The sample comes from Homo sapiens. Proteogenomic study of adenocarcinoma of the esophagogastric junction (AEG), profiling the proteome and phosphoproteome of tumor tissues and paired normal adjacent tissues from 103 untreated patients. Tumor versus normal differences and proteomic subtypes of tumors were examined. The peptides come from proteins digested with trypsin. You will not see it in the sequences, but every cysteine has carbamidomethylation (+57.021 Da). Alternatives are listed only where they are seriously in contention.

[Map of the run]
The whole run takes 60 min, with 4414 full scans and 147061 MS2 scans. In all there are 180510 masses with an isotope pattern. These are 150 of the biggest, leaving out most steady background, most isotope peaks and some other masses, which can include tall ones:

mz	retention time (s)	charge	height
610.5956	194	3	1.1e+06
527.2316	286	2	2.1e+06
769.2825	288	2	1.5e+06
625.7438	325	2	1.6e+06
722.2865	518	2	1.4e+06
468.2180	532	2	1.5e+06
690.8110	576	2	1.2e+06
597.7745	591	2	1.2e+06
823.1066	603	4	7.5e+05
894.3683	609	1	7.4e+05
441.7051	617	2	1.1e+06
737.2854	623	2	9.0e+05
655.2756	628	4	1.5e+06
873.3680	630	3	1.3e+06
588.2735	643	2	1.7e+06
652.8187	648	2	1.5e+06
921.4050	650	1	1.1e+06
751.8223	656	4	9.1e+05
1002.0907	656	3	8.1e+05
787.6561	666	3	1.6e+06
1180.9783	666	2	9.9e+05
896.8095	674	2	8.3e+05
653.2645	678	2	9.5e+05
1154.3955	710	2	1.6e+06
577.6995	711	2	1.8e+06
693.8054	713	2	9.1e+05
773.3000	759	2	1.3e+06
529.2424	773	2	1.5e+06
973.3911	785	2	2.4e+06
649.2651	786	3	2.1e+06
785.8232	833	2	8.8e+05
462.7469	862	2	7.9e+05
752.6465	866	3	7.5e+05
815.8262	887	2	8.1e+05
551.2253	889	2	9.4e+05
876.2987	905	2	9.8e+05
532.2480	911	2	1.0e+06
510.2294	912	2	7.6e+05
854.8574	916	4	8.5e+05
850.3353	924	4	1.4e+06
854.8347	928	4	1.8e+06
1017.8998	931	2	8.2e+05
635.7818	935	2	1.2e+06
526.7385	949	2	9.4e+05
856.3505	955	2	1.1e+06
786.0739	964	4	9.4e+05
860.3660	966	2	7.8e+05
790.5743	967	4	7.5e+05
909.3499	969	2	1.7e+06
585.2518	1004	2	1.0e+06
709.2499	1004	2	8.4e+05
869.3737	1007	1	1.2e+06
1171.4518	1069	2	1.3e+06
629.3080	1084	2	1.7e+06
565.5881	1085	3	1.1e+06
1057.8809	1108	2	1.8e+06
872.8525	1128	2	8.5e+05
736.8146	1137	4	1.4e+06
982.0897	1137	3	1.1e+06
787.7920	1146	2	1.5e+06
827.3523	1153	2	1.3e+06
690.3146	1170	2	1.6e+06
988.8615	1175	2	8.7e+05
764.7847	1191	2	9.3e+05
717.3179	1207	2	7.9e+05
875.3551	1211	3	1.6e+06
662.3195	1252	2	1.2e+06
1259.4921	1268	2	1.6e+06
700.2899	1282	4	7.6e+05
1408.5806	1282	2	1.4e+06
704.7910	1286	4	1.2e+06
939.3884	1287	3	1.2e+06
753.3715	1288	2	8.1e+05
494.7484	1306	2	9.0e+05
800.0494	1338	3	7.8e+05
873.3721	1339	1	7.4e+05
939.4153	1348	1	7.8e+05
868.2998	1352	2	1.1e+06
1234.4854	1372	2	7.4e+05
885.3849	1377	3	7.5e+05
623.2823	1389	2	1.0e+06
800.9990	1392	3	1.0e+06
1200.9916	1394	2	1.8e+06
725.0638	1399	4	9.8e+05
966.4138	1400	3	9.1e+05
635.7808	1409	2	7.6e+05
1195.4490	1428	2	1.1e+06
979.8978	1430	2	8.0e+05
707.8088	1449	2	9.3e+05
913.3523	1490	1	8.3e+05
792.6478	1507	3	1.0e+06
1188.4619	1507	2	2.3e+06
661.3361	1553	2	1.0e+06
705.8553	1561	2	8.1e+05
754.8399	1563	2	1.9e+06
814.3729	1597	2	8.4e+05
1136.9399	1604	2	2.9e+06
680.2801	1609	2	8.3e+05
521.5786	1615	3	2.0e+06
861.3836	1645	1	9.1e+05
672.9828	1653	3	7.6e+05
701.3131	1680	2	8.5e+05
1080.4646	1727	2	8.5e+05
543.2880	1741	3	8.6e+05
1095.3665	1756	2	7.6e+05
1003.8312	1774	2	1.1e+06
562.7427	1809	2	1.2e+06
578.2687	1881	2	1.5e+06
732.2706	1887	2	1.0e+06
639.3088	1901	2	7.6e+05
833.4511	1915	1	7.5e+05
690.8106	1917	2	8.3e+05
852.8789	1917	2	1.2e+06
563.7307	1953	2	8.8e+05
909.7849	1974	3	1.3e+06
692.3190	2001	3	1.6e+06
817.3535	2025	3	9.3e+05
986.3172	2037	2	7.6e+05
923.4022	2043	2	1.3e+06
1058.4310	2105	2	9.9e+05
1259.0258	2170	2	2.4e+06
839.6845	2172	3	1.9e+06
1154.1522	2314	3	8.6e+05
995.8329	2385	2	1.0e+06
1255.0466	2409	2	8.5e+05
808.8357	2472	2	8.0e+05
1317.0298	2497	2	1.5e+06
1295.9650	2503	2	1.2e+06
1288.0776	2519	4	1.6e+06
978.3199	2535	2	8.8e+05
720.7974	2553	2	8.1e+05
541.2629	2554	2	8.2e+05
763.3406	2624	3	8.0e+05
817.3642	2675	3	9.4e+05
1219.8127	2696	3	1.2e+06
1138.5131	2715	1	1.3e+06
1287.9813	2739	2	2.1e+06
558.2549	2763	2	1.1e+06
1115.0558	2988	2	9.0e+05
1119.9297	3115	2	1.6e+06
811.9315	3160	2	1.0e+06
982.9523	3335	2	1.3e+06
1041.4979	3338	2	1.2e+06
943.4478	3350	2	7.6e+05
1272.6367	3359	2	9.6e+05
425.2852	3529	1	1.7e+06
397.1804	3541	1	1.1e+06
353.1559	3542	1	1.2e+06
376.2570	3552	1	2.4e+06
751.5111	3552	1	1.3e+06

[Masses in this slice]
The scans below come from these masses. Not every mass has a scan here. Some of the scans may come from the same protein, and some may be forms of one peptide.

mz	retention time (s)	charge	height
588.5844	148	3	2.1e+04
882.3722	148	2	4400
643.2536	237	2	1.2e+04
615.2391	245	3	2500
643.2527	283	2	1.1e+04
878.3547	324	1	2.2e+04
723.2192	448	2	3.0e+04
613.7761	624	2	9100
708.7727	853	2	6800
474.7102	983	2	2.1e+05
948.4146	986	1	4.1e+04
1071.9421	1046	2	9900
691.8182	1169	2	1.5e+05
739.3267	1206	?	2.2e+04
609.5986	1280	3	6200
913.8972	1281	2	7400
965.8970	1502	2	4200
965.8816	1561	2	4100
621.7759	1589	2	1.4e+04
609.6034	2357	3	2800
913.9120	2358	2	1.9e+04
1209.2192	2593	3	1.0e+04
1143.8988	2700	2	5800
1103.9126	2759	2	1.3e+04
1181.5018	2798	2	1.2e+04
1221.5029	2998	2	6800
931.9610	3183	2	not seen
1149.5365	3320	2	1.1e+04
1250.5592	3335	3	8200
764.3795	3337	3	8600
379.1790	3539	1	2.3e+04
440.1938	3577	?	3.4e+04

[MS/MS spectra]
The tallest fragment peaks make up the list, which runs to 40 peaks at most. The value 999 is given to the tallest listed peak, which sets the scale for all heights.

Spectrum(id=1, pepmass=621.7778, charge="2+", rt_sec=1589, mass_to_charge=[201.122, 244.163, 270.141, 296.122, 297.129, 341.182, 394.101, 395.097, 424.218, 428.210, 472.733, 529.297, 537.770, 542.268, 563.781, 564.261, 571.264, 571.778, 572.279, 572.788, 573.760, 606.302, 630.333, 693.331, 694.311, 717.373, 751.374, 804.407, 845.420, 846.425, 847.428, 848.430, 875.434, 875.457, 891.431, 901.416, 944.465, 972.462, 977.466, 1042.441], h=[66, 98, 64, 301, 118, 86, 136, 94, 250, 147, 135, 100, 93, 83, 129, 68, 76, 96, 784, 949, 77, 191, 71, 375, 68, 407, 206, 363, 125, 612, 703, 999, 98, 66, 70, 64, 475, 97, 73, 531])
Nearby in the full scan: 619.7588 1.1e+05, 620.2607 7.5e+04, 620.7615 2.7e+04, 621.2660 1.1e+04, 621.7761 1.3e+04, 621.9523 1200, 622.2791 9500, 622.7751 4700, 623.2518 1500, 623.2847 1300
Candidate sequences:
#1 TVS[Phospho]ASSTGDLPK (high, 99%)
Protein: SRSF protein kinase 2 (SRPK2, P78362)
Assigned peaks: 201.122 -> b2; 244.163 -> y2; 270.141 -> b3-98; 341.182 -> b4-98; 428.210 -> b5-98; 472.733 -> y10-98^2; 529.297 -> y5; 571.264 -> y11^2; 572.788 -> parent-98^2; 717.373 -> y7; 804.407 -> y8; 901.416 -> b10-98; 944.465 -> y10-98; 1042.441 -> y10

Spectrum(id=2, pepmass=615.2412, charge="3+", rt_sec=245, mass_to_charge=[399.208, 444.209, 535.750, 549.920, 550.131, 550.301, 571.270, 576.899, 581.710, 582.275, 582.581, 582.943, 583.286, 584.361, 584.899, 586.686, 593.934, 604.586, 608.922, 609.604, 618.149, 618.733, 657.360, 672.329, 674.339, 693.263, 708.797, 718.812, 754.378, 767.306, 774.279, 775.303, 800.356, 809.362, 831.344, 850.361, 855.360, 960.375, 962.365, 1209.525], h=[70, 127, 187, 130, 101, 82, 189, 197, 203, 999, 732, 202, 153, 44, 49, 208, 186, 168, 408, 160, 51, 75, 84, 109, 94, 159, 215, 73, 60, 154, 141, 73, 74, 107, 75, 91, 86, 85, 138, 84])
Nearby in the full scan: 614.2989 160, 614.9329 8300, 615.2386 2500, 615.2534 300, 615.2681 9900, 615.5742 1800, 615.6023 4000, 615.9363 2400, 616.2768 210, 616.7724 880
Candidate sequences:
#1 KDSQNSSQHS[Phospho]VS[Phospho]SHR (very low, 25%)
#2 KDSQNSS[Phospho]QHSVS[Phospho]SHR (very low, 5%)
#3 KDSQNSS[Phospho]QHS[Phospho]VSSHR (very low, 5%)
#4 anything else (medium, 65%)
Protein: Membrane-associated guanylate kinase, WW and PDZ domain-containing protein 1 (MAGI1, Q96QZ7), if the peptide is right
Assigned peaks (top candidate): 399.208 -> y3; 581.710 -> b10-17^2; 582.581 -> parent-98^3; 693.263 -> y11^2

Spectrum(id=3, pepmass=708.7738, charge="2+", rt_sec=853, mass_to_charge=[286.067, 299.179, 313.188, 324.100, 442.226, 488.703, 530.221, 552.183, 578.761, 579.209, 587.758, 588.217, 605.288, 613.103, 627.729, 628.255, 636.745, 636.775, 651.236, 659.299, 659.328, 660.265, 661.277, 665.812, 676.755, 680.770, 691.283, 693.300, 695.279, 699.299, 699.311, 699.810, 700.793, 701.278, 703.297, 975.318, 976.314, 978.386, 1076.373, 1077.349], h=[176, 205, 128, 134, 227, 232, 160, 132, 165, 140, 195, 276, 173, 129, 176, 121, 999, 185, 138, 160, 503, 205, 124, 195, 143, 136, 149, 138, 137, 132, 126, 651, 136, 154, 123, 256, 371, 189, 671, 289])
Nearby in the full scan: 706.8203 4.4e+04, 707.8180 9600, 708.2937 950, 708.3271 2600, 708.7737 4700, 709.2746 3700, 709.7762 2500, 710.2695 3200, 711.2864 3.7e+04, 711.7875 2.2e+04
Candidate sequences:
#1 GSPVTS[Phospho]DDSHHTP (low, 45%)
#2 GSPVTSDDSHHT[Phospho]P (very low, 25%)
#3 GSPVTSDDS[Phospho]HHTP (very low, 25%)
Protein: Transmembrane protein 26 (TMEM26, Q6ZUK4)
Assigned peaks (top candidate): 442.226 -> b5; 579.209 -> y10-18^2; 587.758 -> y11-98^2; 588.217 -> y10^2; 636.745 -> y11^2; 651.236 -> b12^2; 693.300 -> y6; 975.318 -> y8; 978.386 -> y9-98; 1076.373 -> y9

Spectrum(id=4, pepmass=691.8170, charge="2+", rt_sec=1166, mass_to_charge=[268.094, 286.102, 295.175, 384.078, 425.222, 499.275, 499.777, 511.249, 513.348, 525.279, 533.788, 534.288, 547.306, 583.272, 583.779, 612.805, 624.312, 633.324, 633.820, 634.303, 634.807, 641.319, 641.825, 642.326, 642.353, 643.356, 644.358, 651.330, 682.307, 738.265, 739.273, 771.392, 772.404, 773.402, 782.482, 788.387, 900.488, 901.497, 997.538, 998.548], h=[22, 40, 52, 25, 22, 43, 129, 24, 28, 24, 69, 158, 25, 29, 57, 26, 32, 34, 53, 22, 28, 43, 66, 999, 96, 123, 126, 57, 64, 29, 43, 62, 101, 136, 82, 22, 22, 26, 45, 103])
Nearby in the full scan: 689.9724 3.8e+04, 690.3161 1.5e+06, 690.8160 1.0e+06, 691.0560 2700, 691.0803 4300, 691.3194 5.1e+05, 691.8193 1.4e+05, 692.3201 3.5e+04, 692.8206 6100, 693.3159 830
Candidate sequences: unknown

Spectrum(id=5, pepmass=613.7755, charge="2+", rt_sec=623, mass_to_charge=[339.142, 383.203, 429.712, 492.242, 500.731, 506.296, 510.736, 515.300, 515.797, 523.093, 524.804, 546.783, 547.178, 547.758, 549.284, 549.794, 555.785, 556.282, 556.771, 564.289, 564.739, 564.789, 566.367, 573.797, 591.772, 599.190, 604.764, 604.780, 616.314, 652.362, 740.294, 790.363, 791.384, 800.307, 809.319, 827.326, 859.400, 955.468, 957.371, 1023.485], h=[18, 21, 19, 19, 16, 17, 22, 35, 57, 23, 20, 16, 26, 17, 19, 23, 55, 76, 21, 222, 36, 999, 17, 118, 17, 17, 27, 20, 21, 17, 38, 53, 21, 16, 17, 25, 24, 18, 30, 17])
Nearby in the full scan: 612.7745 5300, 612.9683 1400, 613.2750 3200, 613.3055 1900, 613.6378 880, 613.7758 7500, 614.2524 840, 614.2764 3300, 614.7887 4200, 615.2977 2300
Candidate sequences:
#1 RLS[Phospho]SSESPQR (fairly high, 90%)
Protein: Testis-specific Y-encoded-like protein 2 (TSPYL2, Q9H2G4)
Assigned peaks: 383.203 -> y3-17; 564.789 -> parent-98^2; 604.780 -> parent-18^2; 616.314 -> y5; 740.294 -> b6; 790.363 -> y7; 809.319 -> b7-18; 827.326 -> b7; 859.400 -> y8-98; 957.371 -> y8

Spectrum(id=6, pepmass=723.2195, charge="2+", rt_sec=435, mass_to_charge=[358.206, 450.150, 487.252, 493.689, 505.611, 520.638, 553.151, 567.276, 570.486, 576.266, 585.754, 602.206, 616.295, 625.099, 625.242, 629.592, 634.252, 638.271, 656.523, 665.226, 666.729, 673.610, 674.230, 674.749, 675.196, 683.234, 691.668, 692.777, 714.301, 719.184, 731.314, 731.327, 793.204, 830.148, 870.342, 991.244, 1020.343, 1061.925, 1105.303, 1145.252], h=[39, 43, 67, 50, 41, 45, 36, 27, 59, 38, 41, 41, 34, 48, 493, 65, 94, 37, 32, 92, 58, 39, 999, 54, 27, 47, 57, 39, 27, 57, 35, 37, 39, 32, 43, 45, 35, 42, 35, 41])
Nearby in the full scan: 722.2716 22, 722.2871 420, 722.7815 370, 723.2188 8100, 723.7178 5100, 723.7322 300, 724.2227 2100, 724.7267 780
Candidate sequences:
#1 RGS[Phospho]S[Phospho]S[Phospho]DEEGGPK (medium, 70%)
#2 anything else (very low, 30%)
Protein: A-kinase anchor protein 12 (AKAP12, Q02952), if the peptide is right
Assigned peaks: 358.206 -> y4; 450.150 -> b4-98; 487.252 -> y5; 616.295 -> y6; 674.230 -> parent-98^2; 714.301 -> y7-17; 731.327 -> y7; 830.148 -> b6; 1145.252 -> b9

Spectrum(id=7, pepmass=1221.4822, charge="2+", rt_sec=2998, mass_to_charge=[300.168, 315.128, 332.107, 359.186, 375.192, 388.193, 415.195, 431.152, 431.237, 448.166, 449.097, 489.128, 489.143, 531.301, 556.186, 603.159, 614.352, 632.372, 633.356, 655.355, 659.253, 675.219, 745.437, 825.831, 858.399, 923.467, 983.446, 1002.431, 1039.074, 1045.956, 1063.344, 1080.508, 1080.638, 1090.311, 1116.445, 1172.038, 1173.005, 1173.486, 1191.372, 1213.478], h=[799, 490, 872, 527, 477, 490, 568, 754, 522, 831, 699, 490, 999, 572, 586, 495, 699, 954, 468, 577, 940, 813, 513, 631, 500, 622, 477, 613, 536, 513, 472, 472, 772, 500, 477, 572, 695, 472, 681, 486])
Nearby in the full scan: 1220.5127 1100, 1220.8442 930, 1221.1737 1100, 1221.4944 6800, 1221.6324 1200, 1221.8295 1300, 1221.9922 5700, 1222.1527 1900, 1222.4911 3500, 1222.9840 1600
Candidate sequences:
#1 IWDEDEESTDTS[Phospho]EIGVET[Phospho]VK (very low, 15%)
#2 IWDEDEES[Phospho]TDTS[Phospho]EIGVETVK (very low, 5%)
#3 IWDEDEES[Phospho]TDT[Phospho]SEIGVETVK (very low, 5%)
#4 IWDEDEESTDT[Phospho]SEIGVET[Phospho]VK (very low, 5%)
#5 anything else (medium, 70%)
Protein: Armadillo repeat-containing X-linked protein 1 (ARMCX1, Q9P291), if the peptide is right
Assigned peaks (top candidate): 300.168 -> b2; 415.195 -> b3; 614.352 -> y6-98

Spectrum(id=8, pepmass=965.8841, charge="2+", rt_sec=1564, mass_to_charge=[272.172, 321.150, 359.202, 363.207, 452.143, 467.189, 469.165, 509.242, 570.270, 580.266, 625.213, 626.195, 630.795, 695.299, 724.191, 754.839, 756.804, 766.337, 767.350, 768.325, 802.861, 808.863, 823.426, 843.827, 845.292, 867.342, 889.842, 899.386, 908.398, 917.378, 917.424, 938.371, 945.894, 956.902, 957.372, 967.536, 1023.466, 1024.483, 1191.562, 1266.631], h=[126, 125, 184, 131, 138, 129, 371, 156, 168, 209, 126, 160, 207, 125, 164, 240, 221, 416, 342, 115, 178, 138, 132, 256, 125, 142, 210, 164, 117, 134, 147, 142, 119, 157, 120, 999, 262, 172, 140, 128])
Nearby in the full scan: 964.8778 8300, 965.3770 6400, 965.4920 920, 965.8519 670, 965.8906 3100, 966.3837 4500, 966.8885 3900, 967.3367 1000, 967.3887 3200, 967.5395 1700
Candidate sequences:
#1 EANNGSS[Phospho]PAGSLADAM[Oxidation]SQK (fairly high, 85%)
#2 anything else (very low, 15%)
Protein: Signal transducer and activator of transcription 5B (STAT5B, P51692)
Assigned peaks: 469.165 -> b5-17; 509.242 -> y4; 580.266 -> y5; 630.795 -> y13-98^2; 695.299 -> y6; 766.337 -> y7; 956.902 -> parent-18^2; 957.372 -> parent-17^2; 1023.466 -> y10; 1191.562 -> y12

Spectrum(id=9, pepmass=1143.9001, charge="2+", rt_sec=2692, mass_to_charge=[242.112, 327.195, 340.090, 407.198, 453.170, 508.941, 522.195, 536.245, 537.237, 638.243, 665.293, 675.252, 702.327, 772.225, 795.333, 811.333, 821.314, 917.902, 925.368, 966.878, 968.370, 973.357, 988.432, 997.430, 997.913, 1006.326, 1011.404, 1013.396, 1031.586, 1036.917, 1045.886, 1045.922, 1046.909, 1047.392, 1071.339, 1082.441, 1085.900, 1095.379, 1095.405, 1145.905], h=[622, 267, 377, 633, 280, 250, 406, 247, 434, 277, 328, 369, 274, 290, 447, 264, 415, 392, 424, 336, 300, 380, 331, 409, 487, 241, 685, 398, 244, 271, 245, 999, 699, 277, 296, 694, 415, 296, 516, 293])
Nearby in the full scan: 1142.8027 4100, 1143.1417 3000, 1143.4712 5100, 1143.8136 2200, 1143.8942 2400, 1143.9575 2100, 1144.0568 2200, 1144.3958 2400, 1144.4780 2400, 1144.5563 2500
Candidate sequences:
#1 S[Phospho]ATLS[Phospho]STES[Phospho]TASEMQEEMK (very low, 30%)
#2 S[Phospho]ATLS[Phospho]ST[Phospho]ESTASEMQEEMK (very low, 30%)
#3 S[Phospho]ATLS[Phospho]S[Phospho]TESTASEMQEEMK (very low, 20%)
#4 anything else (very low, 20%)
Protein: A-kinase anchor protein 12 (AKAP12, Q02952), if the peptide is right
Assigned peaks (top candidate): 242.112 -> b3-98; 340.090 -> b3; 407.198 -> y3; 453.170 -> b4; 522.195 -> b5-98; 536.245 -> y4; 795.333 -> y6; 925.368 -> y16-98^2; 1006.326 -> b9-98; 1011.404 -> y8; 1082.441 -> y9

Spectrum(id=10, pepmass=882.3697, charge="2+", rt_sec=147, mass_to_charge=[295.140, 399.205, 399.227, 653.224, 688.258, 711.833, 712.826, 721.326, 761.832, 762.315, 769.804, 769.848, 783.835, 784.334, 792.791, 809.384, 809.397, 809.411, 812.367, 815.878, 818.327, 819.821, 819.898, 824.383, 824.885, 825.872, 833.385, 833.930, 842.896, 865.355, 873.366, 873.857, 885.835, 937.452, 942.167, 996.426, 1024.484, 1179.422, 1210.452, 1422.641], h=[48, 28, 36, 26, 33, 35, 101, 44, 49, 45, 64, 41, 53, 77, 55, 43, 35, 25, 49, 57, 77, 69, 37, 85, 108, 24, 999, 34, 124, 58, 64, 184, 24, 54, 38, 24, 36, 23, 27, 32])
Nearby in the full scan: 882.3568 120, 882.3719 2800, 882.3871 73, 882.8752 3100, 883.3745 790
Candidate sequences:
#1 KDS[Phospho]QNSSQHSVSSHR (fairly high, 90%)
#2 KDSQNS[Phospho]SQHSVSSHR (very low, 5%)
Protein: Membrane-associated guanylate kinase, WW and PDZ domain-containing protein 1 (MAGI1, Q96QZ7)
Assigned peaks (top candidate): 399.205 -> y3; 653.224 -> b5; 711.833 -> y13-98^2; 809.397 -> y7; 818.327 -> y14^2; 833.385 -> parent-98^2; 873.366 -> parent-18^2; 873.857 -> parent-17^2; 937.452 -> y8; 1024.484 -> y9; 1179.422 -> b10; 1422.641 -> y13-98

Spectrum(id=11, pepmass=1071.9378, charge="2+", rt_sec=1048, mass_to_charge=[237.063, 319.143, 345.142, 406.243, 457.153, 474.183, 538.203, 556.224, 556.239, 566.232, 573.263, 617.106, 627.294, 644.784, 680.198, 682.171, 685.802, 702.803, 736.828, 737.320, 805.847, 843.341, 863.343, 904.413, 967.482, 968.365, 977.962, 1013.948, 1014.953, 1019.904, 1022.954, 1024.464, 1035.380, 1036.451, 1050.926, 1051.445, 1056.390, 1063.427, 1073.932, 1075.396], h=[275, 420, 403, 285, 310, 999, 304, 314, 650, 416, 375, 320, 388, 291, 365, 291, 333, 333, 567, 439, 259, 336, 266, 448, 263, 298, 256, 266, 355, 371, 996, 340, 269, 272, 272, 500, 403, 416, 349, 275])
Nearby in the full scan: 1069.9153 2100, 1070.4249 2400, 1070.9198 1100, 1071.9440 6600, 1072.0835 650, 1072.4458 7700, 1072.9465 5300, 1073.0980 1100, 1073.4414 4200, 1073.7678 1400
Candidate sequences: no confident match

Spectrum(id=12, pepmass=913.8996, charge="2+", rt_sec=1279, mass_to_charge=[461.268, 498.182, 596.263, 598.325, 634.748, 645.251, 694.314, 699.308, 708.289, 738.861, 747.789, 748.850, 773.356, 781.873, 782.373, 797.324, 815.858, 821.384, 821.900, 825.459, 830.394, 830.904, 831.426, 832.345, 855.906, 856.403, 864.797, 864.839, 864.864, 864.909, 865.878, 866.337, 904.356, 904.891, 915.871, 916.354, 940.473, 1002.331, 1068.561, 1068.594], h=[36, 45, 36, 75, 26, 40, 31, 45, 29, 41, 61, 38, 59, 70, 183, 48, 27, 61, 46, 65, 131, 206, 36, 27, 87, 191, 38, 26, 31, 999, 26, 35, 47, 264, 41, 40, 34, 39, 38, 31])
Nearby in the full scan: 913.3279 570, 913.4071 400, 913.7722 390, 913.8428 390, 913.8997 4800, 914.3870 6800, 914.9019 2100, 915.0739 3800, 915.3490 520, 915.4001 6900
Candidate sequences:
#1 S[Phospho]PSDEYKDNLHQVSK (high, 98%)
Protein: mRNA turnover protein 4 homolog (MRTO4, Q9UKD2)
Assigned peaks: 461.268 -> y4; 498.182 -> b5-98; 598.325 -> y5; 747.789 -> b12^2; 773.356 -> y13-17^2; 781.873 -> y13^2; 797.324 -> b13^2; 821.384 -> y14-18^2; 825.459 -> y7; 830.394 -> y14^2; 864.909 -> parent-98^2; 904.356 -> b8-98; 904.891 -> parent-18^2; 940.473 -> y8; 1002.331 -> b8; 1068.561 -> y9

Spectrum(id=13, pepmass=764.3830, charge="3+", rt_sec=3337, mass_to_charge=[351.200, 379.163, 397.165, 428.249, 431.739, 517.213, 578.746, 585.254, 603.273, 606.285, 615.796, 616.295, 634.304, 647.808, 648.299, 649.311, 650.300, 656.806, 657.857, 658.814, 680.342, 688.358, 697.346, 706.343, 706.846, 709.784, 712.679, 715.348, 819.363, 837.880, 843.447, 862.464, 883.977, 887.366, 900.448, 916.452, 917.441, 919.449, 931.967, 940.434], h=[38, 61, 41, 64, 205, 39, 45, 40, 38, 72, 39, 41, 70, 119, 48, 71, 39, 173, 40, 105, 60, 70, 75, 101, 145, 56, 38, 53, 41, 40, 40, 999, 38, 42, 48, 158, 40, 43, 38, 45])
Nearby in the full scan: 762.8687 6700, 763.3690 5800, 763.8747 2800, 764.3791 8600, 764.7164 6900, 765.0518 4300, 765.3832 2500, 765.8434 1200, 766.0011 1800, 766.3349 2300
Candidate sequences:
#1 YNITPSSVINFGALICGT[Phospho]RK (very low, 35%)
#2 anything else (medium, 65%)
Assigned peaks: 650.300 -> y11-17^2; 658.814 -> y11^2; 706.343 -> y12-18^2; 706.846 -> y12-17^2; 715.348 -> y12^2; 900.448 -> y16^2

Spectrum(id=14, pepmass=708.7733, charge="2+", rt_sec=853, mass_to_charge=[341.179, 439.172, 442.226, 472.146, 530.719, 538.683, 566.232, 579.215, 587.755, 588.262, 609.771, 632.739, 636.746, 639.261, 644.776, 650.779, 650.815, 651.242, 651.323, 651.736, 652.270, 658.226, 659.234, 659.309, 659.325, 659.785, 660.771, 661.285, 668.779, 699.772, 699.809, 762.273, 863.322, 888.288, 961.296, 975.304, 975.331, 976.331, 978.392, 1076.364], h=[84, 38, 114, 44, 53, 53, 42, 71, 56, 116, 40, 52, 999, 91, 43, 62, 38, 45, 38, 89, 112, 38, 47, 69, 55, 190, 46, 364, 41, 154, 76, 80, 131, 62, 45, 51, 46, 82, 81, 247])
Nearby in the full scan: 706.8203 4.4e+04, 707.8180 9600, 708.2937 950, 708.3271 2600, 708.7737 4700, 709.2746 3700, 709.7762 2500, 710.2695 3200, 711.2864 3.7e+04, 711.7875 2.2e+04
Candidate sequences:
#1 GSPVTSDDSHHT[Phospho]P (low, 55%)
#2 GSPVTSDDS[Phospho]HHTP (low, 45%)
Protein: Transmembrane protein 26 (TMEM26, Q6ZUK4)
Assigned peaks (top candidate): 341.179 -> b4; 439.172 -> y8-98^2; 442.226 -> b5; 538.683 -> y9^2; 579.215 -> y10-18^2; 587.755 -> y11-98^2; 636.746 -> y11^2; 651.242 -> b12^2; 658.226 -> y5; 659.785 -> parent-98^2; 699.772 -> parent-18^2; 888.288 -> y7; 975.331 -> y8; 978.392 -> y9-98; 1076.364 -> y9

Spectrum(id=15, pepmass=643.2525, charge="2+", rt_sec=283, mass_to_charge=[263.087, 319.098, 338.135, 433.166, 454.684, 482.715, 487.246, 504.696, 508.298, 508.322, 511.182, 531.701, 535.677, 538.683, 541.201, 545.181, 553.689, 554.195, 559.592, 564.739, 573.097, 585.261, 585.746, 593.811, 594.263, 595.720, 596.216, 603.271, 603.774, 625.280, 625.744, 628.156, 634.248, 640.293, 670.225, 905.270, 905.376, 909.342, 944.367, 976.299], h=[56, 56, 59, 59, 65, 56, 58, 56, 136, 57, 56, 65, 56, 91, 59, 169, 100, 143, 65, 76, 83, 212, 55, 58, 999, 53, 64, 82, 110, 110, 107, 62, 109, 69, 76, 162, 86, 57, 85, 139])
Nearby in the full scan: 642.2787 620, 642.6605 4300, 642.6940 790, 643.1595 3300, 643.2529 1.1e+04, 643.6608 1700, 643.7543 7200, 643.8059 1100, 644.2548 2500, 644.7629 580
Candidate sequences:
#1 RGS[Phospho]SSDEEGGPK (low, 50%)
#2 RGSS[Phospho]SDEEGGPK (very low, 20%)
#3 RGSSS[Phospho]DEEGGPK (very low, 15%)
Protein: A-kinase anchor protein 12 (AKAP12, Q02952)
Assigned peaks (top candidate): 487.246 -> y5; 594.263 -> parent-98^2; 634.248 -> parent-18^2; 670.225 -> b6; 905.376 -> y9; 944.367 -> b10-98

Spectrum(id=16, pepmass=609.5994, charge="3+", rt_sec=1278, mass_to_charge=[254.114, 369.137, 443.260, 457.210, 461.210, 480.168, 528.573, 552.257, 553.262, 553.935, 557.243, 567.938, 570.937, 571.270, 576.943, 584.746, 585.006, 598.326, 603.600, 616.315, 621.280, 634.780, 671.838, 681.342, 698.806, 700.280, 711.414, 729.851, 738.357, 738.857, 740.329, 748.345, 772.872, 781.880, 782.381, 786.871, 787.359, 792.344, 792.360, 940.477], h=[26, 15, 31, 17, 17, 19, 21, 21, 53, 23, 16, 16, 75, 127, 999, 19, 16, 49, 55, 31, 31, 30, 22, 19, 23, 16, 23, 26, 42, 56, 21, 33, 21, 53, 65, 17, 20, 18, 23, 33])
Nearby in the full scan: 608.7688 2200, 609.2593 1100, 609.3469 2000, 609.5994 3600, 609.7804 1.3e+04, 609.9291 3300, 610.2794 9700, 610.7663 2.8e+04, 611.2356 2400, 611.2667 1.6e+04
The same neutral mass as scan 12, at another charge and at about the same time. The peaks in common include scan 12's y5, y8 and y13^2.
Candidate sequences:
#1 S[Phospho]PSDEYKDNLHQVSK (medium, 80%)
#2 SPS[Phospho]DEYKDNLHQVSK (very low, 15%)
Protein: mRNA turnover protein 4 homolog (MRTO4, Q9UKD2)
Assigned peaks (top candidate): 254.114 -> b3-98; 369.137 -> b4-98; 443.260 -> y4-18; 553.935 -> y14^3; 576.943 -> parent-98^3; 598.326 -> y5; 603.600 -> parent-18^3; 616.315 -> y10^2; 634.780 -> b11-98^2; 671.838 -> y11-18^2; 698.806 -> b12-98^2; 711.414 -> y6; 729.851 -> y12-17^2; 738.357 -> y12^2; 738.857 -> y12^2 isotope; 748.345 -> b13-98^2; 772.872 -> y13-18^2; 781.880 -> y13^2; 782.381 -> y13^2 isotope; 940.477 -> y8

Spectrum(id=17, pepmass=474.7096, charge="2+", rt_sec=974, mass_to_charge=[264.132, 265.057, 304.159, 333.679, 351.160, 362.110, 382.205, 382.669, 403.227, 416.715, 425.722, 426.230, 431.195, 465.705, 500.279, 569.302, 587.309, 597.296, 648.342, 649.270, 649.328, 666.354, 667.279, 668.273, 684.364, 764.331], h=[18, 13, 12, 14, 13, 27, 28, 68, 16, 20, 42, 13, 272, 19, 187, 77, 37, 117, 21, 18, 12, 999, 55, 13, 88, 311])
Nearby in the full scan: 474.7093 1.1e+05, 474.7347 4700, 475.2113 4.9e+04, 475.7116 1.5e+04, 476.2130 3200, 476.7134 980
Candidate sequences:
#1 SPPS[Phospho]PVER (high, 99%)
Protein: A-kinase anchor protein 12 (AKAP12, Q02952)
Assigned peaks: 264.132 -> b3-18; 265.057 -> internal PS[Phospho]; 304.159 -> y2; 333.679 -> y6-98^2; 351.160 -> b4-98; 362.110 -> internal PPS[Phospho]; 382.205 -> y7-98^2; 382.669 -> y6^2; 403.227 -> y3; 425.722 -> parent-98^2; 431.195 -> y7^2; 465.705 -> parent-18^2; 500.279 -> y4; 569.302 -> y5-98; 649.270 -> y5-18; 666.354 -> y6-98; 667.279 -> y5; 764.331 -> y6

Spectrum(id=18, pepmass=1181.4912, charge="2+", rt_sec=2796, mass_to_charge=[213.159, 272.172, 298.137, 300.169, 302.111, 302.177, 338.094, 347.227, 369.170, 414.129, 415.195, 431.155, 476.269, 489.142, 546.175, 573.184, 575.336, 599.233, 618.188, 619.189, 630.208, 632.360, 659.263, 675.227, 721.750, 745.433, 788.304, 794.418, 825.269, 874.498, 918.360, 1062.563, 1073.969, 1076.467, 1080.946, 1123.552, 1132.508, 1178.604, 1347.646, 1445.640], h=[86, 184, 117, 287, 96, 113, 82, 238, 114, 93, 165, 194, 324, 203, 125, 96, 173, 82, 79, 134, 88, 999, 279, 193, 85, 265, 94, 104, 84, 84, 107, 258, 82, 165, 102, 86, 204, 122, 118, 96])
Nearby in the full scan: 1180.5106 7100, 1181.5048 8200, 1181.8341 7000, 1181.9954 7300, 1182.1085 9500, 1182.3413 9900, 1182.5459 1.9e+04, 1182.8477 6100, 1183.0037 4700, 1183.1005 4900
Candidate sequences:
#1 IWDEDEES[Phospho]TDTSEIGVETVK (medium, 75%)
#2 IWDEDEEST[Phospho]DTSEIGVETVK (very low, 20%)
Protein: Armadillo repeat-containing X-linked protein 1 (ARMCX1, Q9P291)
Assigned peaks (top candidate): 272.172 -> a2; 300.169 -> b2; 302.111 -> internal WD; 347.227 -> y3; 415.195 -> b3; 431.155 -> internal WDE; 476.269 -> y4; 489.142 -> internal DEDE; 575.336 -> y5; 632.360 -> y6; 659.263 -> b5; 788.304 -> b6; 1062.563 -> y10; 1132.508 -> parent-98^2; 1347.646 -> y13-98; 1445.640 -> y13

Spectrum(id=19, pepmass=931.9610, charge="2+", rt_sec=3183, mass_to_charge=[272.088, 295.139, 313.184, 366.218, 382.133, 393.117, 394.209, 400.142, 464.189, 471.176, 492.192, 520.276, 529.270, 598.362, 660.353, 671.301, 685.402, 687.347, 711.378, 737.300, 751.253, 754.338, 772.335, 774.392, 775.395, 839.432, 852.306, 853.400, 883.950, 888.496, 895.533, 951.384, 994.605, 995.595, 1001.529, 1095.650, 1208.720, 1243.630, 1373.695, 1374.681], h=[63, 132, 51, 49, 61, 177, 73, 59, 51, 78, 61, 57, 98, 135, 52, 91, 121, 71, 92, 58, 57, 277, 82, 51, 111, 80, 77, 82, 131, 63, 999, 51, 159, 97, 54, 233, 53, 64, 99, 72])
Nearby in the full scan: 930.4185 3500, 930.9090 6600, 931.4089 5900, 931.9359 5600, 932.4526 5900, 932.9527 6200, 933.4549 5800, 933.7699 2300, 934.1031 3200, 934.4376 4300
Candidate sequences:
#1 IQAQFGPLAQLS[Phospho]PQER (fairly high, 90%)
Protein: Signal transducer and activator of transcription 5B (STAT5B, P51692)
Assigned peaks: 313.184 -> b3; 529.270 -> y4; 711.378 -> y6-98; 839.432 -> y7-98

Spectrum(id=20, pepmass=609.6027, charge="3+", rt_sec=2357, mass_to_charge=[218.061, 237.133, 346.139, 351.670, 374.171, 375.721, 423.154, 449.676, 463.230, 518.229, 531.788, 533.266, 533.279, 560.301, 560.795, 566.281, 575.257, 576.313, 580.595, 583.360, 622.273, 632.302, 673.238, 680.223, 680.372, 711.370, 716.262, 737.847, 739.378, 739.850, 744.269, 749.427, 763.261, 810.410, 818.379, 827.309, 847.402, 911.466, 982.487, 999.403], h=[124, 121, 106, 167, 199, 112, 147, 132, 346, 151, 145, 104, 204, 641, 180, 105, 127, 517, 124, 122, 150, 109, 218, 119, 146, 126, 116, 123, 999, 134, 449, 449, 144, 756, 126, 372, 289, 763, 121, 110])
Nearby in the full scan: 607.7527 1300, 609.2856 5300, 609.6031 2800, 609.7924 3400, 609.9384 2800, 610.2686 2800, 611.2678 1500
Candidate sequences:
#1 HVPDS[Phospho]GATATAYLCGVK (high, 98%)
Protein: Alkaline phosphatase, placental type (ALPP, P05187) (or a close relative)
Assigned peaks: 237.133 -> b2; 374.171 -> b8-98^2; 423.154 -> b8^2; 449.676 -> b9-18^2; 463.230 -> y4; 518.229 -> b5-98; 533.279 -> y10-18^2; 575.257 -> b6-98; 576.313 -> y5; 673.238 -> b6; 739.378 -> y6; 744.269 -> b7; 810.410 -> y7; 818.379 -> b9-98; 827.309 -> b8-18; 911.466 -> y8; 982.487 -> y9; 999.403 -> b10-18

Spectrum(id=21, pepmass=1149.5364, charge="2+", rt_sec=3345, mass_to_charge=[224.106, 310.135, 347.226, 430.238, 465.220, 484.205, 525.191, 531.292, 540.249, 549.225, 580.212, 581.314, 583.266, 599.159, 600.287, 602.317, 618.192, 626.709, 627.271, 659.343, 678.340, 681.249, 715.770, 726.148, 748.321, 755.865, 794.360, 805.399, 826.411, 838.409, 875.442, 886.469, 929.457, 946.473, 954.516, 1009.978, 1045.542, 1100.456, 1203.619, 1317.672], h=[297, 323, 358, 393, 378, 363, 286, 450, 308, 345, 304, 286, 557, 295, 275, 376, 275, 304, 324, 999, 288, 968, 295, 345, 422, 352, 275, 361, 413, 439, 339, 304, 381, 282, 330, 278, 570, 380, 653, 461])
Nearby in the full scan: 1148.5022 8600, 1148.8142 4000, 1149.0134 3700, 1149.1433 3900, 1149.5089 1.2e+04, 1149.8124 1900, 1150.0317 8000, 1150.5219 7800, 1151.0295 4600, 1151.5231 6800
Candidate sequences:
#1 TDTS[Phospho]PVLETAGTVAAMAATPSAR (low, 60%)
#2 T[Phospho]DTSPVLETAGTVAAMAATPSAR (very low, 20%)
#3 TDT[Phospho]SPVLETAGTVAAMAATPSAR (very low, 5%)
Protein: Pseudouridylate synthase TRUB1 (TRUB1, Q8WWH5)
Assigned peaks (top candidate): 430.238 -> y4; 484.205 -> b5-98; 531.292 -> y5; 583.266 -> b6-98; 602.317 -> y6; 681.249 -> b6; 875.442 -> y9; 929.457 -> y10-17; 946.473 -> y10; 1045.542 -> y11; 1203.619 -> y13

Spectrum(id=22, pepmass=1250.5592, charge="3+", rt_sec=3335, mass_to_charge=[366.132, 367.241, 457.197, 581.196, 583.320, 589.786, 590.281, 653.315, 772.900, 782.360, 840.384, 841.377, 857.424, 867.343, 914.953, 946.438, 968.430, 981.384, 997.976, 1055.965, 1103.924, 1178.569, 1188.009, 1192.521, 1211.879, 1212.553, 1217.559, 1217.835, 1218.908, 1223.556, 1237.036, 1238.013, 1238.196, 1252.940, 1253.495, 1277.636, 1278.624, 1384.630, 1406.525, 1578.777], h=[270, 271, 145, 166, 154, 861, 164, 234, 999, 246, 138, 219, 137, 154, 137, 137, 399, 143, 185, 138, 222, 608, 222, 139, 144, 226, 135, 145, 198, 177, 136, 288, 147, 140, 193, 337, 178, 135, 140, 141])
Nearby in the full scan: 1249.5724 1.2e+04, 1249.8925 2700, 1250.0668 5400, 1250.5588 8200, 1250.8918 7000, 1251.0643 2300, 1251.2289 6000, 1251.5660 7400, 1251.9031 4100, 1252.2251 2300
Candidate sequences:
#1 QEQAPVEDAGPTGANEDDS[Phospho]DVPAVVPLSEYDAVER (low, 45%)
#2 QEQAPVEDAGPT[Phospho]GANEDDSDVPAVVPLSEYDAVER (very low, 15%)
#3 anything else (low, 40%)
Protein: A-kinase anchor protein 12 (AKAP12, Q02952), if the peptide is right
Assigned peaks (top candidate): 457.197 -> b4; 589.786 -> y10^2; 590.281 -> internal PLSEY; 653.315 -> b6; 772.900 -> y14^2; 782.360 -> b7; 968.430 -> b9; 1178.569 -> y10; 1223.556 -> b12; 1277.636 -> y11

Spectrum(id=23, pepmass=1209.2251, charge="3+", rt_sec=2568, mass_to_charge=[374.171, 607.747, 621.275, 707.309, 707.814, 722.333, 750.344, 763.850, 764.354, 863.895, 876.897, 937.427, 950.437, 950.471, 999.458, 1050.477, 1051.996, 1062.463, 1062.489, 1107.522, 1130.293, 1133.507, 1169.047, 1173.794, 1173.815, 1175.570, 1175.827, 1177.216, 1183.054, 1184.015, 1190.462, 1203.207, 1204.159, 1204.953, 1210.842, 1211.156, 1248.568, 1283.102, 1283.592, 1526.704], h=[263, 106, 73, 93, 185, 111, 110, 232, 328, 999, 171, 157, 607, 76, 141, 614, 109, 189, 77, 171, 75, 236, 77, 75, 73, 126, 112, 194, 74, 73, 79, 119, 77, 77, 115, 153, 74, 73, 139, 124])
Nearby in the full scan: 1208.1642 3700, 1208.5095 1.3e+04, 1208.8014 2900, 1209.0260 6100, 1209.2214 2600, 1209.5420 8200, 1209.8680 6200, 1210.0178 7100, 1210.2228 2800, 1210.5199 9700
Candidate sequences:
#1 SLHTAS[Phospho]PSHSTQVLPEFPPAEAQAPDQTDSSGQK (low, 40%)
#2 S[Phospho]LHTASPSHSTQVLPEFPPAEAQAPDQTDSSGQK (very low, 25%)
#3 SLHTASPSHS[Phospho]TQVLPEFPPAEAQAPDQTDSSGQK (very low, 10%)
#4 SLHTASPS[Phospho]HSTQVLPEFPPAEAQAPDQTDSSGQK (very low, 10%)
#5 anything else (very low, 15%)
Protein: Membrane-associated guanylate kinase, WW and PDZ domain-containing protein 1 (MAGI1, Q96QZ7), if the peptide is right
Assigned peaks (top candidate): 374.171 -> internal PEF; 621.275 -> y6; 707.309 -> b13^2; 722.333 -> y7; 763.850 -> b14^2; 764.354 -> b14^2 isotope; 863.895 -> y17^2; 876.897 -> b16^2; 937.427 -> y18^2; 950.437 -> b17^2; 1050.477 -> y20^2; 1062.463 -> y10; 1133.507 -> y11; 1183.054 -> b22^2; 1203.207 -> parent-18^3; 1526.704 -> b14

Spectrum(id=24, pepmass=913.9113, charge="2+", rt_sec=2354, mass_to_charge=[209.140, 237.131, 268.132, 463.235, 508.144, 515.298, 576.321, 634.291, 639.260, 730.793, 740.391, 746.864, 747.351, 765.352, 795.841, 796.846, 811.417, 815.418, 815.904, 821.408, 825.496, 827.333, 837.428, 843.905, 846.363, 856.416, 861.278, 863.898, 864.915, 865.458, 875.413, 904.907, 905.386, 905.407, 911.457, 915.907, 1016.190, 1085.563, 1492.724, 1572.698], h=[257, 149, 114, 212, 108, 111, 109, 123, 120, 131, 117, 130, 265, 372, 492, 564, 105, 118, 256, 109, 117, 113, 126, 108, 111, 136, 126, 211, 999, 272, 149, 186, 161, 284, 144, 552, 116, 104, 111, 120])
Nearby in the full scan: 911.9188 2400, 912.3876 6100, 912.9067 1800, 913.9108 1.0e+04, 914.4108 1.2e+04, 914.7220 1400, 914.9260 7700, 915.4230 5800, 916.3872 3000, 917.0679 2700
The same neutral mass as scan 20, at another charge and at about the same time. The peaks in common include scan 20's b2, y4, y5 and y8.
Candidate sequences:
#1 HVPDS[Phospho]GATATAYLCGVK (low, 60%)
#2 HVPDSGAT[Phospho]ATAYLCGVK (very low, 20%)
#3 HVPDSGATAT[Phospho]AYLCGVK (very low, 5%)
Protein: Alkaline phosphatase, placental type (ALPP, P05187) (or a close relative)
Assigned peaks (top candidate): 209.140 -> a2; 237.131 -> b2; 463.235 -> y4; 508.144 -> internal PDS[Phospho]GA; 576.321 -> y5; 746.864 -> y15-98^2; 747.351 -> b8-98; 795.841 -> y15^2; 864.915 -> parent-98^2; 904.907 -> parent-18^2; 905.407 -> parent-17^2; 911.457 -> y8; 1492.724 -> y15-98; 1572.698 -> y15-18

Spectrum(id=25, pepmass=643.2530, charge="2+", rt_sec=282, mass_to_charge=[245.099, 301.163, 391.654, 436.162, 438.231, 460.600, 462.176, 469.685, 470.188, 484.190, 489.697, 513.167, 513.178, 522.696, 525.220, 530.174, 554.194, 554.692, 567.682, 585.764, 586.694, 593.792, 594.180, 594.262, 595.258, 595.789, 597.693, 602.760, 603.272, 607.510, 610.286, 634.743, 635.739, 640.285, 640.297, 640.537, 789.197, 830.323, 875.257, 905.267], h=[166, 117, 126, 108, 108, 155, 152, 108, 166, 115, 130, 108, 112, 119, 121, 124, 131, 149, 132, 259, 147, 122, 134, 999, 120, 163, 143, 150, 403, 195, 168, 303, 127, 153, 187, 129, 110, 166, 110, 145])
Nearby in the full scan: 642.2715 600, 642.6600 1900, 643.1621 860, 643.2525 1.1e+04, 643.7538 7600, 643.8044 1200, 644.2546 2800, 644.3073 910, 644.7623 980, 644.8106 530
Candidate sequences:
#1 RGSSS[Phospho]DEEGGPK (very low, 30%)
#2 RGSS[Phospho]SDEEGGPK (very low, 25%)
#3 anything else (low, 45%)
Protein: A-kinase anchor protein 12 (AKAP12, Q02952), if the peptide is right
Assigned peaks (top candidate): 301.163 -> b3; 513.167 -> b10-17^2; 594.262 -> parent-98^2; 634.743 -> parent-17^2; 830.323 -> b8-98

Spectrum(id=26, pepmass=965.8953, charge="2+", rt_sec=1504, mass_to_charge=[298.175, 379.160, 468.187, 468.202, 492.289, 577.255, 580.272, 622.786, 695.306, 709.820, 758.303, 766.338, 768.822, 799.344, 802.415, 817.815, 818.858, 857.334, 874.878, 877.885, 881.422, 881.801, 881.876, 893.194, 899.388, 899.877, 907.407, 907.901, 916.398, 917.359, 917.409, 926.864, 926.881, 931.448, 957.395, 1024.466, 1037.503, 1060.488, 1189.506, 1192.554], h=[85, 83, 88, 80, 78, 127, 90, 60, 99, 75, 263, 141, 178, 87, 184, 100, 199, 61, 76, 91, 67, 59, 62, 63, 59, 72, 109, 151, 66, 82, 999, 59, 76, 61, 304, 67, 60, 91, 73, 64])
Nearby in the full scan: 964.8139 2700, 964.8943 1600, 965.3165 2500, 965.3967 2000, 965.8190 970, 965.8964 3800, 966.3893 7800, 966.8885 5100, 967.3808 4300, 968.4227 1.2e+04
Candidate sequences:
#1 EANNGSS[Phospho]PAGSLADAM[Oxidation]SQK (low, 40%)
#2 EANNGSSPAGS[Phospho]LADAM[Oxidation]SQK (very low, 15%)
#3 EANNGS[Phospho]SPAGSLADAM[Oxidation]SQK (very low, 5%)
#4 anything else (low, 40%)
Protein: Signal transducer and activator of transcription 5B (STAT5B, P51692), if the peptide is right
Assigned peaks (top candidate): 468.187 -> b5-18; 580.272 -> y5; 695.306 -> y6; 766.338 -> y7; 857.334 -> y17-17^2; 957.395 -> parent-17^2

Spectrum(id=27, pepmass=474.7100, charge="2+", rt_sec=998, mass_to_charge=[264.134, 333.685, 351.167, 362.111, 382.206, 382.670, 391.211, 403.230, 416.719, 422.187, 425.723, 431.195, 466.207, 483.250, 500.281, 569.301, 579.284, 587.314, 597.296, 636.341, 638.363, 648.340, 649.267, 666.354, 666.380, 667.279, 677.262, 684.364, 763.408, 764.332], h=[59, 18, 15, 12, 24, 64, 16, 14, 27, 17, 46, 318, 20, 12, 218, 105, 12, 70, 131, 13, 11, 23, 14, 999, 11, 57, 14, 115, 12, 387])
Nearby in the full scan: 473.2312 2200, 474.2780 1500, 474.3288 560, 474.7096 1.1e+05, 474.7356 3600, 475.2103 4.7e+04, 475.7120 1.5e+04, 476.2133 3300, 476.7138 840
Same precursor as scan 17 and at about the same time. Recurring here: that scan's y3, y4, y5, y6, y6^2 and y7^2.
Candidate sequences:
#1 SPPS[Phospho]PVER (high, 99%)
Protein: A-kinase anchor protein 12 (AKAP12, Q02952)
Assigned peaks: 264.134 -> b3-18; 333.685 -> y6-98^2; 351.167 -> b4-98; 362.111 -> internal PPS[Phospho]; 382.206 -> y7-98^2; 382.670 -> y6^2; 403.230 -> y3; 422.187 -> y7-18^2; 425.723 -> parent-98^2; 431.195 -> y7^2; 483.250 -> y4-17; 500.281 -> y4; 569.301 -> y5-98; 649.267 -> y5-18; 666.354 -> y6-98; 667.279 -> y5; 763.408 -> y7-98; 764.332 -> y6

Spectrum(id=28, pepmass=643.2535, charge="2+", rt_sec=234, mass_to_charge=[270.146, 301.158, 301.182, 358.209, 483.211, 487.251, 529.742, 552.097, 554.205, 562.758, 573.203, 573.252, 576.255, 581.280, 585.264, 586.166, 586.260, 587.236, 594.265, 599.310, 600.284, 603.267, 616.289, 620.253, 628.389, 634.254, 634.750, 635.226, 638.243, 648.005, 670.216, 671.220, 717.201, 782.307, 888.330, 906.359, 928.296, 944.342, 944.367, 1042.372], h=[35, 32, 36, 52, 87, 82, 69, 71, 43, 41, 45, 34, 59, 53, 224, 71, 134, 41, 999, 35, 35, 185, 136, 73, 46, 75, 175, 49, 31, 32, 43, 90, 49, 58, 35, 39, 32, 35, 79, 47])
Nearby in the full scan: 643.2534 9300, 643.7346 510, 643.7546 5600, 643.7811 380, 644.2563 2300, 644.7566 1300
Candidate sequences:
#1 RGSS[Phospho]SDEEGGPK (low, 55%)
#2 RGSSS[Phospho]DEEGGPK (very low, 35%)
#3 RGS[Phospho]SSDEEGGPK (very low, 10%)
Protein: A-kinase anchor protein 12 (AKAP12, Q02952)
Assigned peaks (top candidate): 301.158 -> b3; 301.182 -> y3; 358.209 -> y4; 487.251 -> y5; 594.265 -> parent-98^2; 616.289 -> y6; 634.254 -> parent-18^2; 634.750 -> parent-17^2; 670.216 -> b6; 928.296 -> b8; 944.367 -> b10-98

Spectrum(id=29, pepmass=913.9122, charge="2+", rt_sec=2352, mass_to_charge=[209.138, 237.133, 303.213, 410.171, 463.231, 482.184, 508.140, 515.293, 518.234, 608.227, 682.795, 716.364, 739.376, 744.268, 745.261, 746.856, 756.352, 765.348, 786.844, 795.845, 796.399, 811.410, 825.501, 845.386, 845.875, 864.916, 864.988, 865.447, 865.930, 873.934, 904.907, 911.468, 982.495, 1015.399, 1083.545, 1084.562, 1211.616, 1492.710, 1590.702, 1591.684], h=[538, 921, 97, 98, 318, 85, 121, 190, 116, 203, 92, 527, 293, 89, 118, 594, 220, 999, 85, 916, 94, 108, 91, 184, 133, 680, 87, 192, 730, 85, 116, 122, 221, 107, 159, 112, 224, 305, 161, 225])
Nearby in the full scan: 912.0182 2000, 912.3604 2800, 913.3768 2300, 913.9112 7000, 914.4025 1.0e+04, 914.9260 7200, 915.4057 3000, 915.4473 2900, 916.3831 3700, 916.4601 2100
The same neutral mass as scan 20, in a different charge state and at about the same time. The peaks in common include that scan's b2, b7, y4, y6, y8 and y9.
Candidate sequences:
#1 HVPDS[Phospho]GATATAYLCGVK (high, 99%)
Protein: Alkaline phosphatase, placental type (ALPP, P05187) (or a close relative)
Assigned peaks: 209.138 -> a2; 237.133 -> b2; 463.231 -> y4; 508.140 -> internal PDS[Phospho]GA; 518.234 -> b5-98; 682.795 -> b13^2; 739.376 -> y6; 744.268 -> b7; 746.856 -> y15-98^2; 786.844 -> y15-18^2; 795.845 -> y15^2; 796.399 -> y16-98^2; 845.386 -> y16^2; 864.916 -> parent-98^2; 904.907 -> parent-18^2; 911.468 -> y8; 982.495 -> y9; 1083.545 -> y10; 1211.616 -> y12; 1492.710 -> y15-98

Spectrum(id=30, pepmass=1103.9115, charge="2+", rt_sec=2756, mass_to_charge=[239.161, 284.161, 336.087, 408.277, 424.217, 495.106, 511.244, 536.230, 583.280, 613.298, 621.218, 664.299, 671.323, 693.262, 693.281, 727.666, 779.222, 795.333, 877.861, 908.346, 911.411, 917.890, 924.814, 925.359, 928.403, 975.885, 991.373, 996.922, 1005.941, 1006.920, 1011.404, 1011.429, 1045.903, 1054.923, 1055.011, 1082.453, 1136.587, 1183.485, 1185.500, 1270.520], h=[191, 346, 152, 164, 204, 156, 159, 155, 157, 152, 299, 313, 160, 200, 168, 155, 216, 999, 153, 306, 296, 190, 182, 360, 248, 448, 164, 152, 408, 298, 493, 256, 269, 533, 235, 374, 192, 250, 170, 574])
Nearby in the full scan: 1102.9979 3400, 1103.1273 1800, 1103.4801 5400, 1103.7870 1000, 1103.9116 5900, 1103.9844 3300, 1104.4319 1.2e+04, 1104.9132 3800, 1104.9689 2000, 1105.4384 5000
Candidate sequences:
#1 SATLS[Phospho]S[Phospho]TESTASEMQEEMK (low, 60%)
#2 SATLS[Phospho]ST[Phospho]ESTASEMQEEMK (very low, 10%)
#3 S[Phospho]ATLS[Phospho]STESTASEMQEEMK (very low, 5%)
#4 anything else (very low, 25%)
Protein: A-kinase anchor protein 12 (AKAP12, Q02952), if the peptide is right
Assigned peaks (top candidate): 536.230 -> y4; 664.299 -> y5; 795.333 -> y6; 925.359 -> y16-98^2; 975.885 -> y17-98^2; 1011.404 -> y8; 1054.923 -> parent-98^2; 1082.453 -> y9; 1183.485 -> y10; 1270.520 -> y11

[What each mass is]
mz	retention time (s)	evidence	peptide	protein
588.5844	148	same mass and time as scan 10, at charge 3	KDS[Phospho]QNSSQHSVSSHR (site uncertain)	MAGI1
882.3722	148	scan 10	KDS[Phospho]QNSSQHSVSSHR (site uncertain)	MAGI1
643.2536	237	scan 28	RGSS[Phospho]SDEEGGPK (site uncertain)	AKAP12
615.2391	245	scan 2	KDSQNSSQHS[Phospho]VS[Phospho]SHR (only a guess)	MAGI1, if the peptide is right
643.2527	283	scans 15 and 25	RGS[Phospho]SSDEEGGPK (site uncertain)	AKAP12
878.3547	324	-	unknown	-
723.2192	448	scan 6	RGS[Phospho]S[Phospho]S[Phospho]DEEGGPK (uncertain)	AKAP12, if the peptide is right
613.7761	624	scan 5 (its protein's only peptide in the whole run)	RLS[Phospho]SSESPQR	TSPYL2 (rests on one peptide)
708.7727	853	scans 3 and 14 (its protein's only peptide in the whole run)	GSPVTSDDSHHT[Phospho]P (site uncertain)	TMEM26 (rests on one peptide)
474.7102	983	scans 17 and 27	SPPS[Phospho]PVER	AKAP12
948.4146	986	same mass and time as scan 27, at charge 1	SPPS[Phospho]PVER	AKAP12
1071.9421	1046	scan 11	unknown	-
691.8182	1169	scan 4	unknown	-
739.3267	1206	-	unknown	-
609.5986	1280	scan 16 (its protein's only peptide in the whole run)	S[Phospho]PSDEYKDNLHQVSK (site uncertain)	MRTO4 (rests on one peptide)
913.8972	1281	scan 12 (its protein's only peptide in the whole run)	S[Phospho]PSDEYKDNLHQVSK	MRTO4 (rests on one peptide)
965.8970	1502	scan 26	EANNGSS[Phospho]PAGSLADAM[Oxidation]SQK (only a guess)	STAT5B, if the peptide is right
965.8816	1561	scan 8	EANNGSS[Phospho]PAGSLADAM[Oxidation]SQK	STAT5B
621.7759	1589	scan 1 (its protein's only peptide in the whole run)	TVS[Phospho]ASSTGDLPK	SRPK2 (rests on one peptide)
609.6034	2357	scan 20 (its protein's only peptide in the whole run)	HVPDS[Phospho]GATATAYLCGVK	ALPP (or a close relative) (rests on one peptide)
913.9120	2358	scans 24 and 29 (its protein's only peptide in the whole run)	HVPDS[Phospho]GATATAYLCGVK	ALPP (or a close relative) (rests on one peptide)
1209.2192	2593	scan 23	SLHTAS[Phospho]PSHSTQVLPEFPPAEAQAPDQTDSSGQK (only a guess)	MAGI1, if the peptide is right
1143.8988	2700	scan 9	S[Phospho]ATLS[Phospho]STES[Phospho]TASEMQEEMK (only a guess)	AKAP12, if the peptide is right
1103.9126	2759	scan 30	SATLS[Phospho]S[Phospho]TESTASEMQEEMK (uncertain)	AKAP12, if the peptide is right
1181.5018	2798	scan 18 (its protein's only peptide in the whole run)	IWDEDEES[Phospho]TDTSEIGVETVK (site uncertain)	ARMCX1 (rests on one peptide)
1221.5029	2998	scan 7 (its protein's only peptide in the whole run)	IWDEDEESTDTS[Phospho]EIGVET[Phospho]VK (only a guess)	ARMCX1, if the peptide is right (rests on one peptide)
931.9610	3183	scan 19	IQAQFGPLAQLS[Phospho]PQER	STAT5B
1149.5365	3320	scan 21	TDTS[Phospho]PVLETAGTVAAMAATPSAR (site uncertain)	TRUB1
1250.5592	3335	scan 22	QEQAPVEDAGPTGANEDDS[Phospho]DVPAVVPLSEYDAVER (only a guess)	AKAP12, if the peptide is right
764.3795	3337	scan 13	YNITPSSVINFGALICGT[Phospho]RK (only a guess)	-
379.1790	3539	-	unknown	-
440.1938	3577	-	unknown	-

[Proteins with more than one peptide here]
- Scans 8 and 19: 2 peptides of Signal transducer and activator of transcription 5B (STAT5B, P51692). These scans cover residues 122-140 and 182-197 of its 787 residues. Scan 26 may belong here too.
- Scans 15, 17, 27 and 28: 2 peptides of A-kinase anchor protein 12 (AKAP12, Q02952). These scans cover residues 694-705 and 1328-1335 of its 1782 residues. Scans 6, 9, 22, 25 and 30 may belong here too.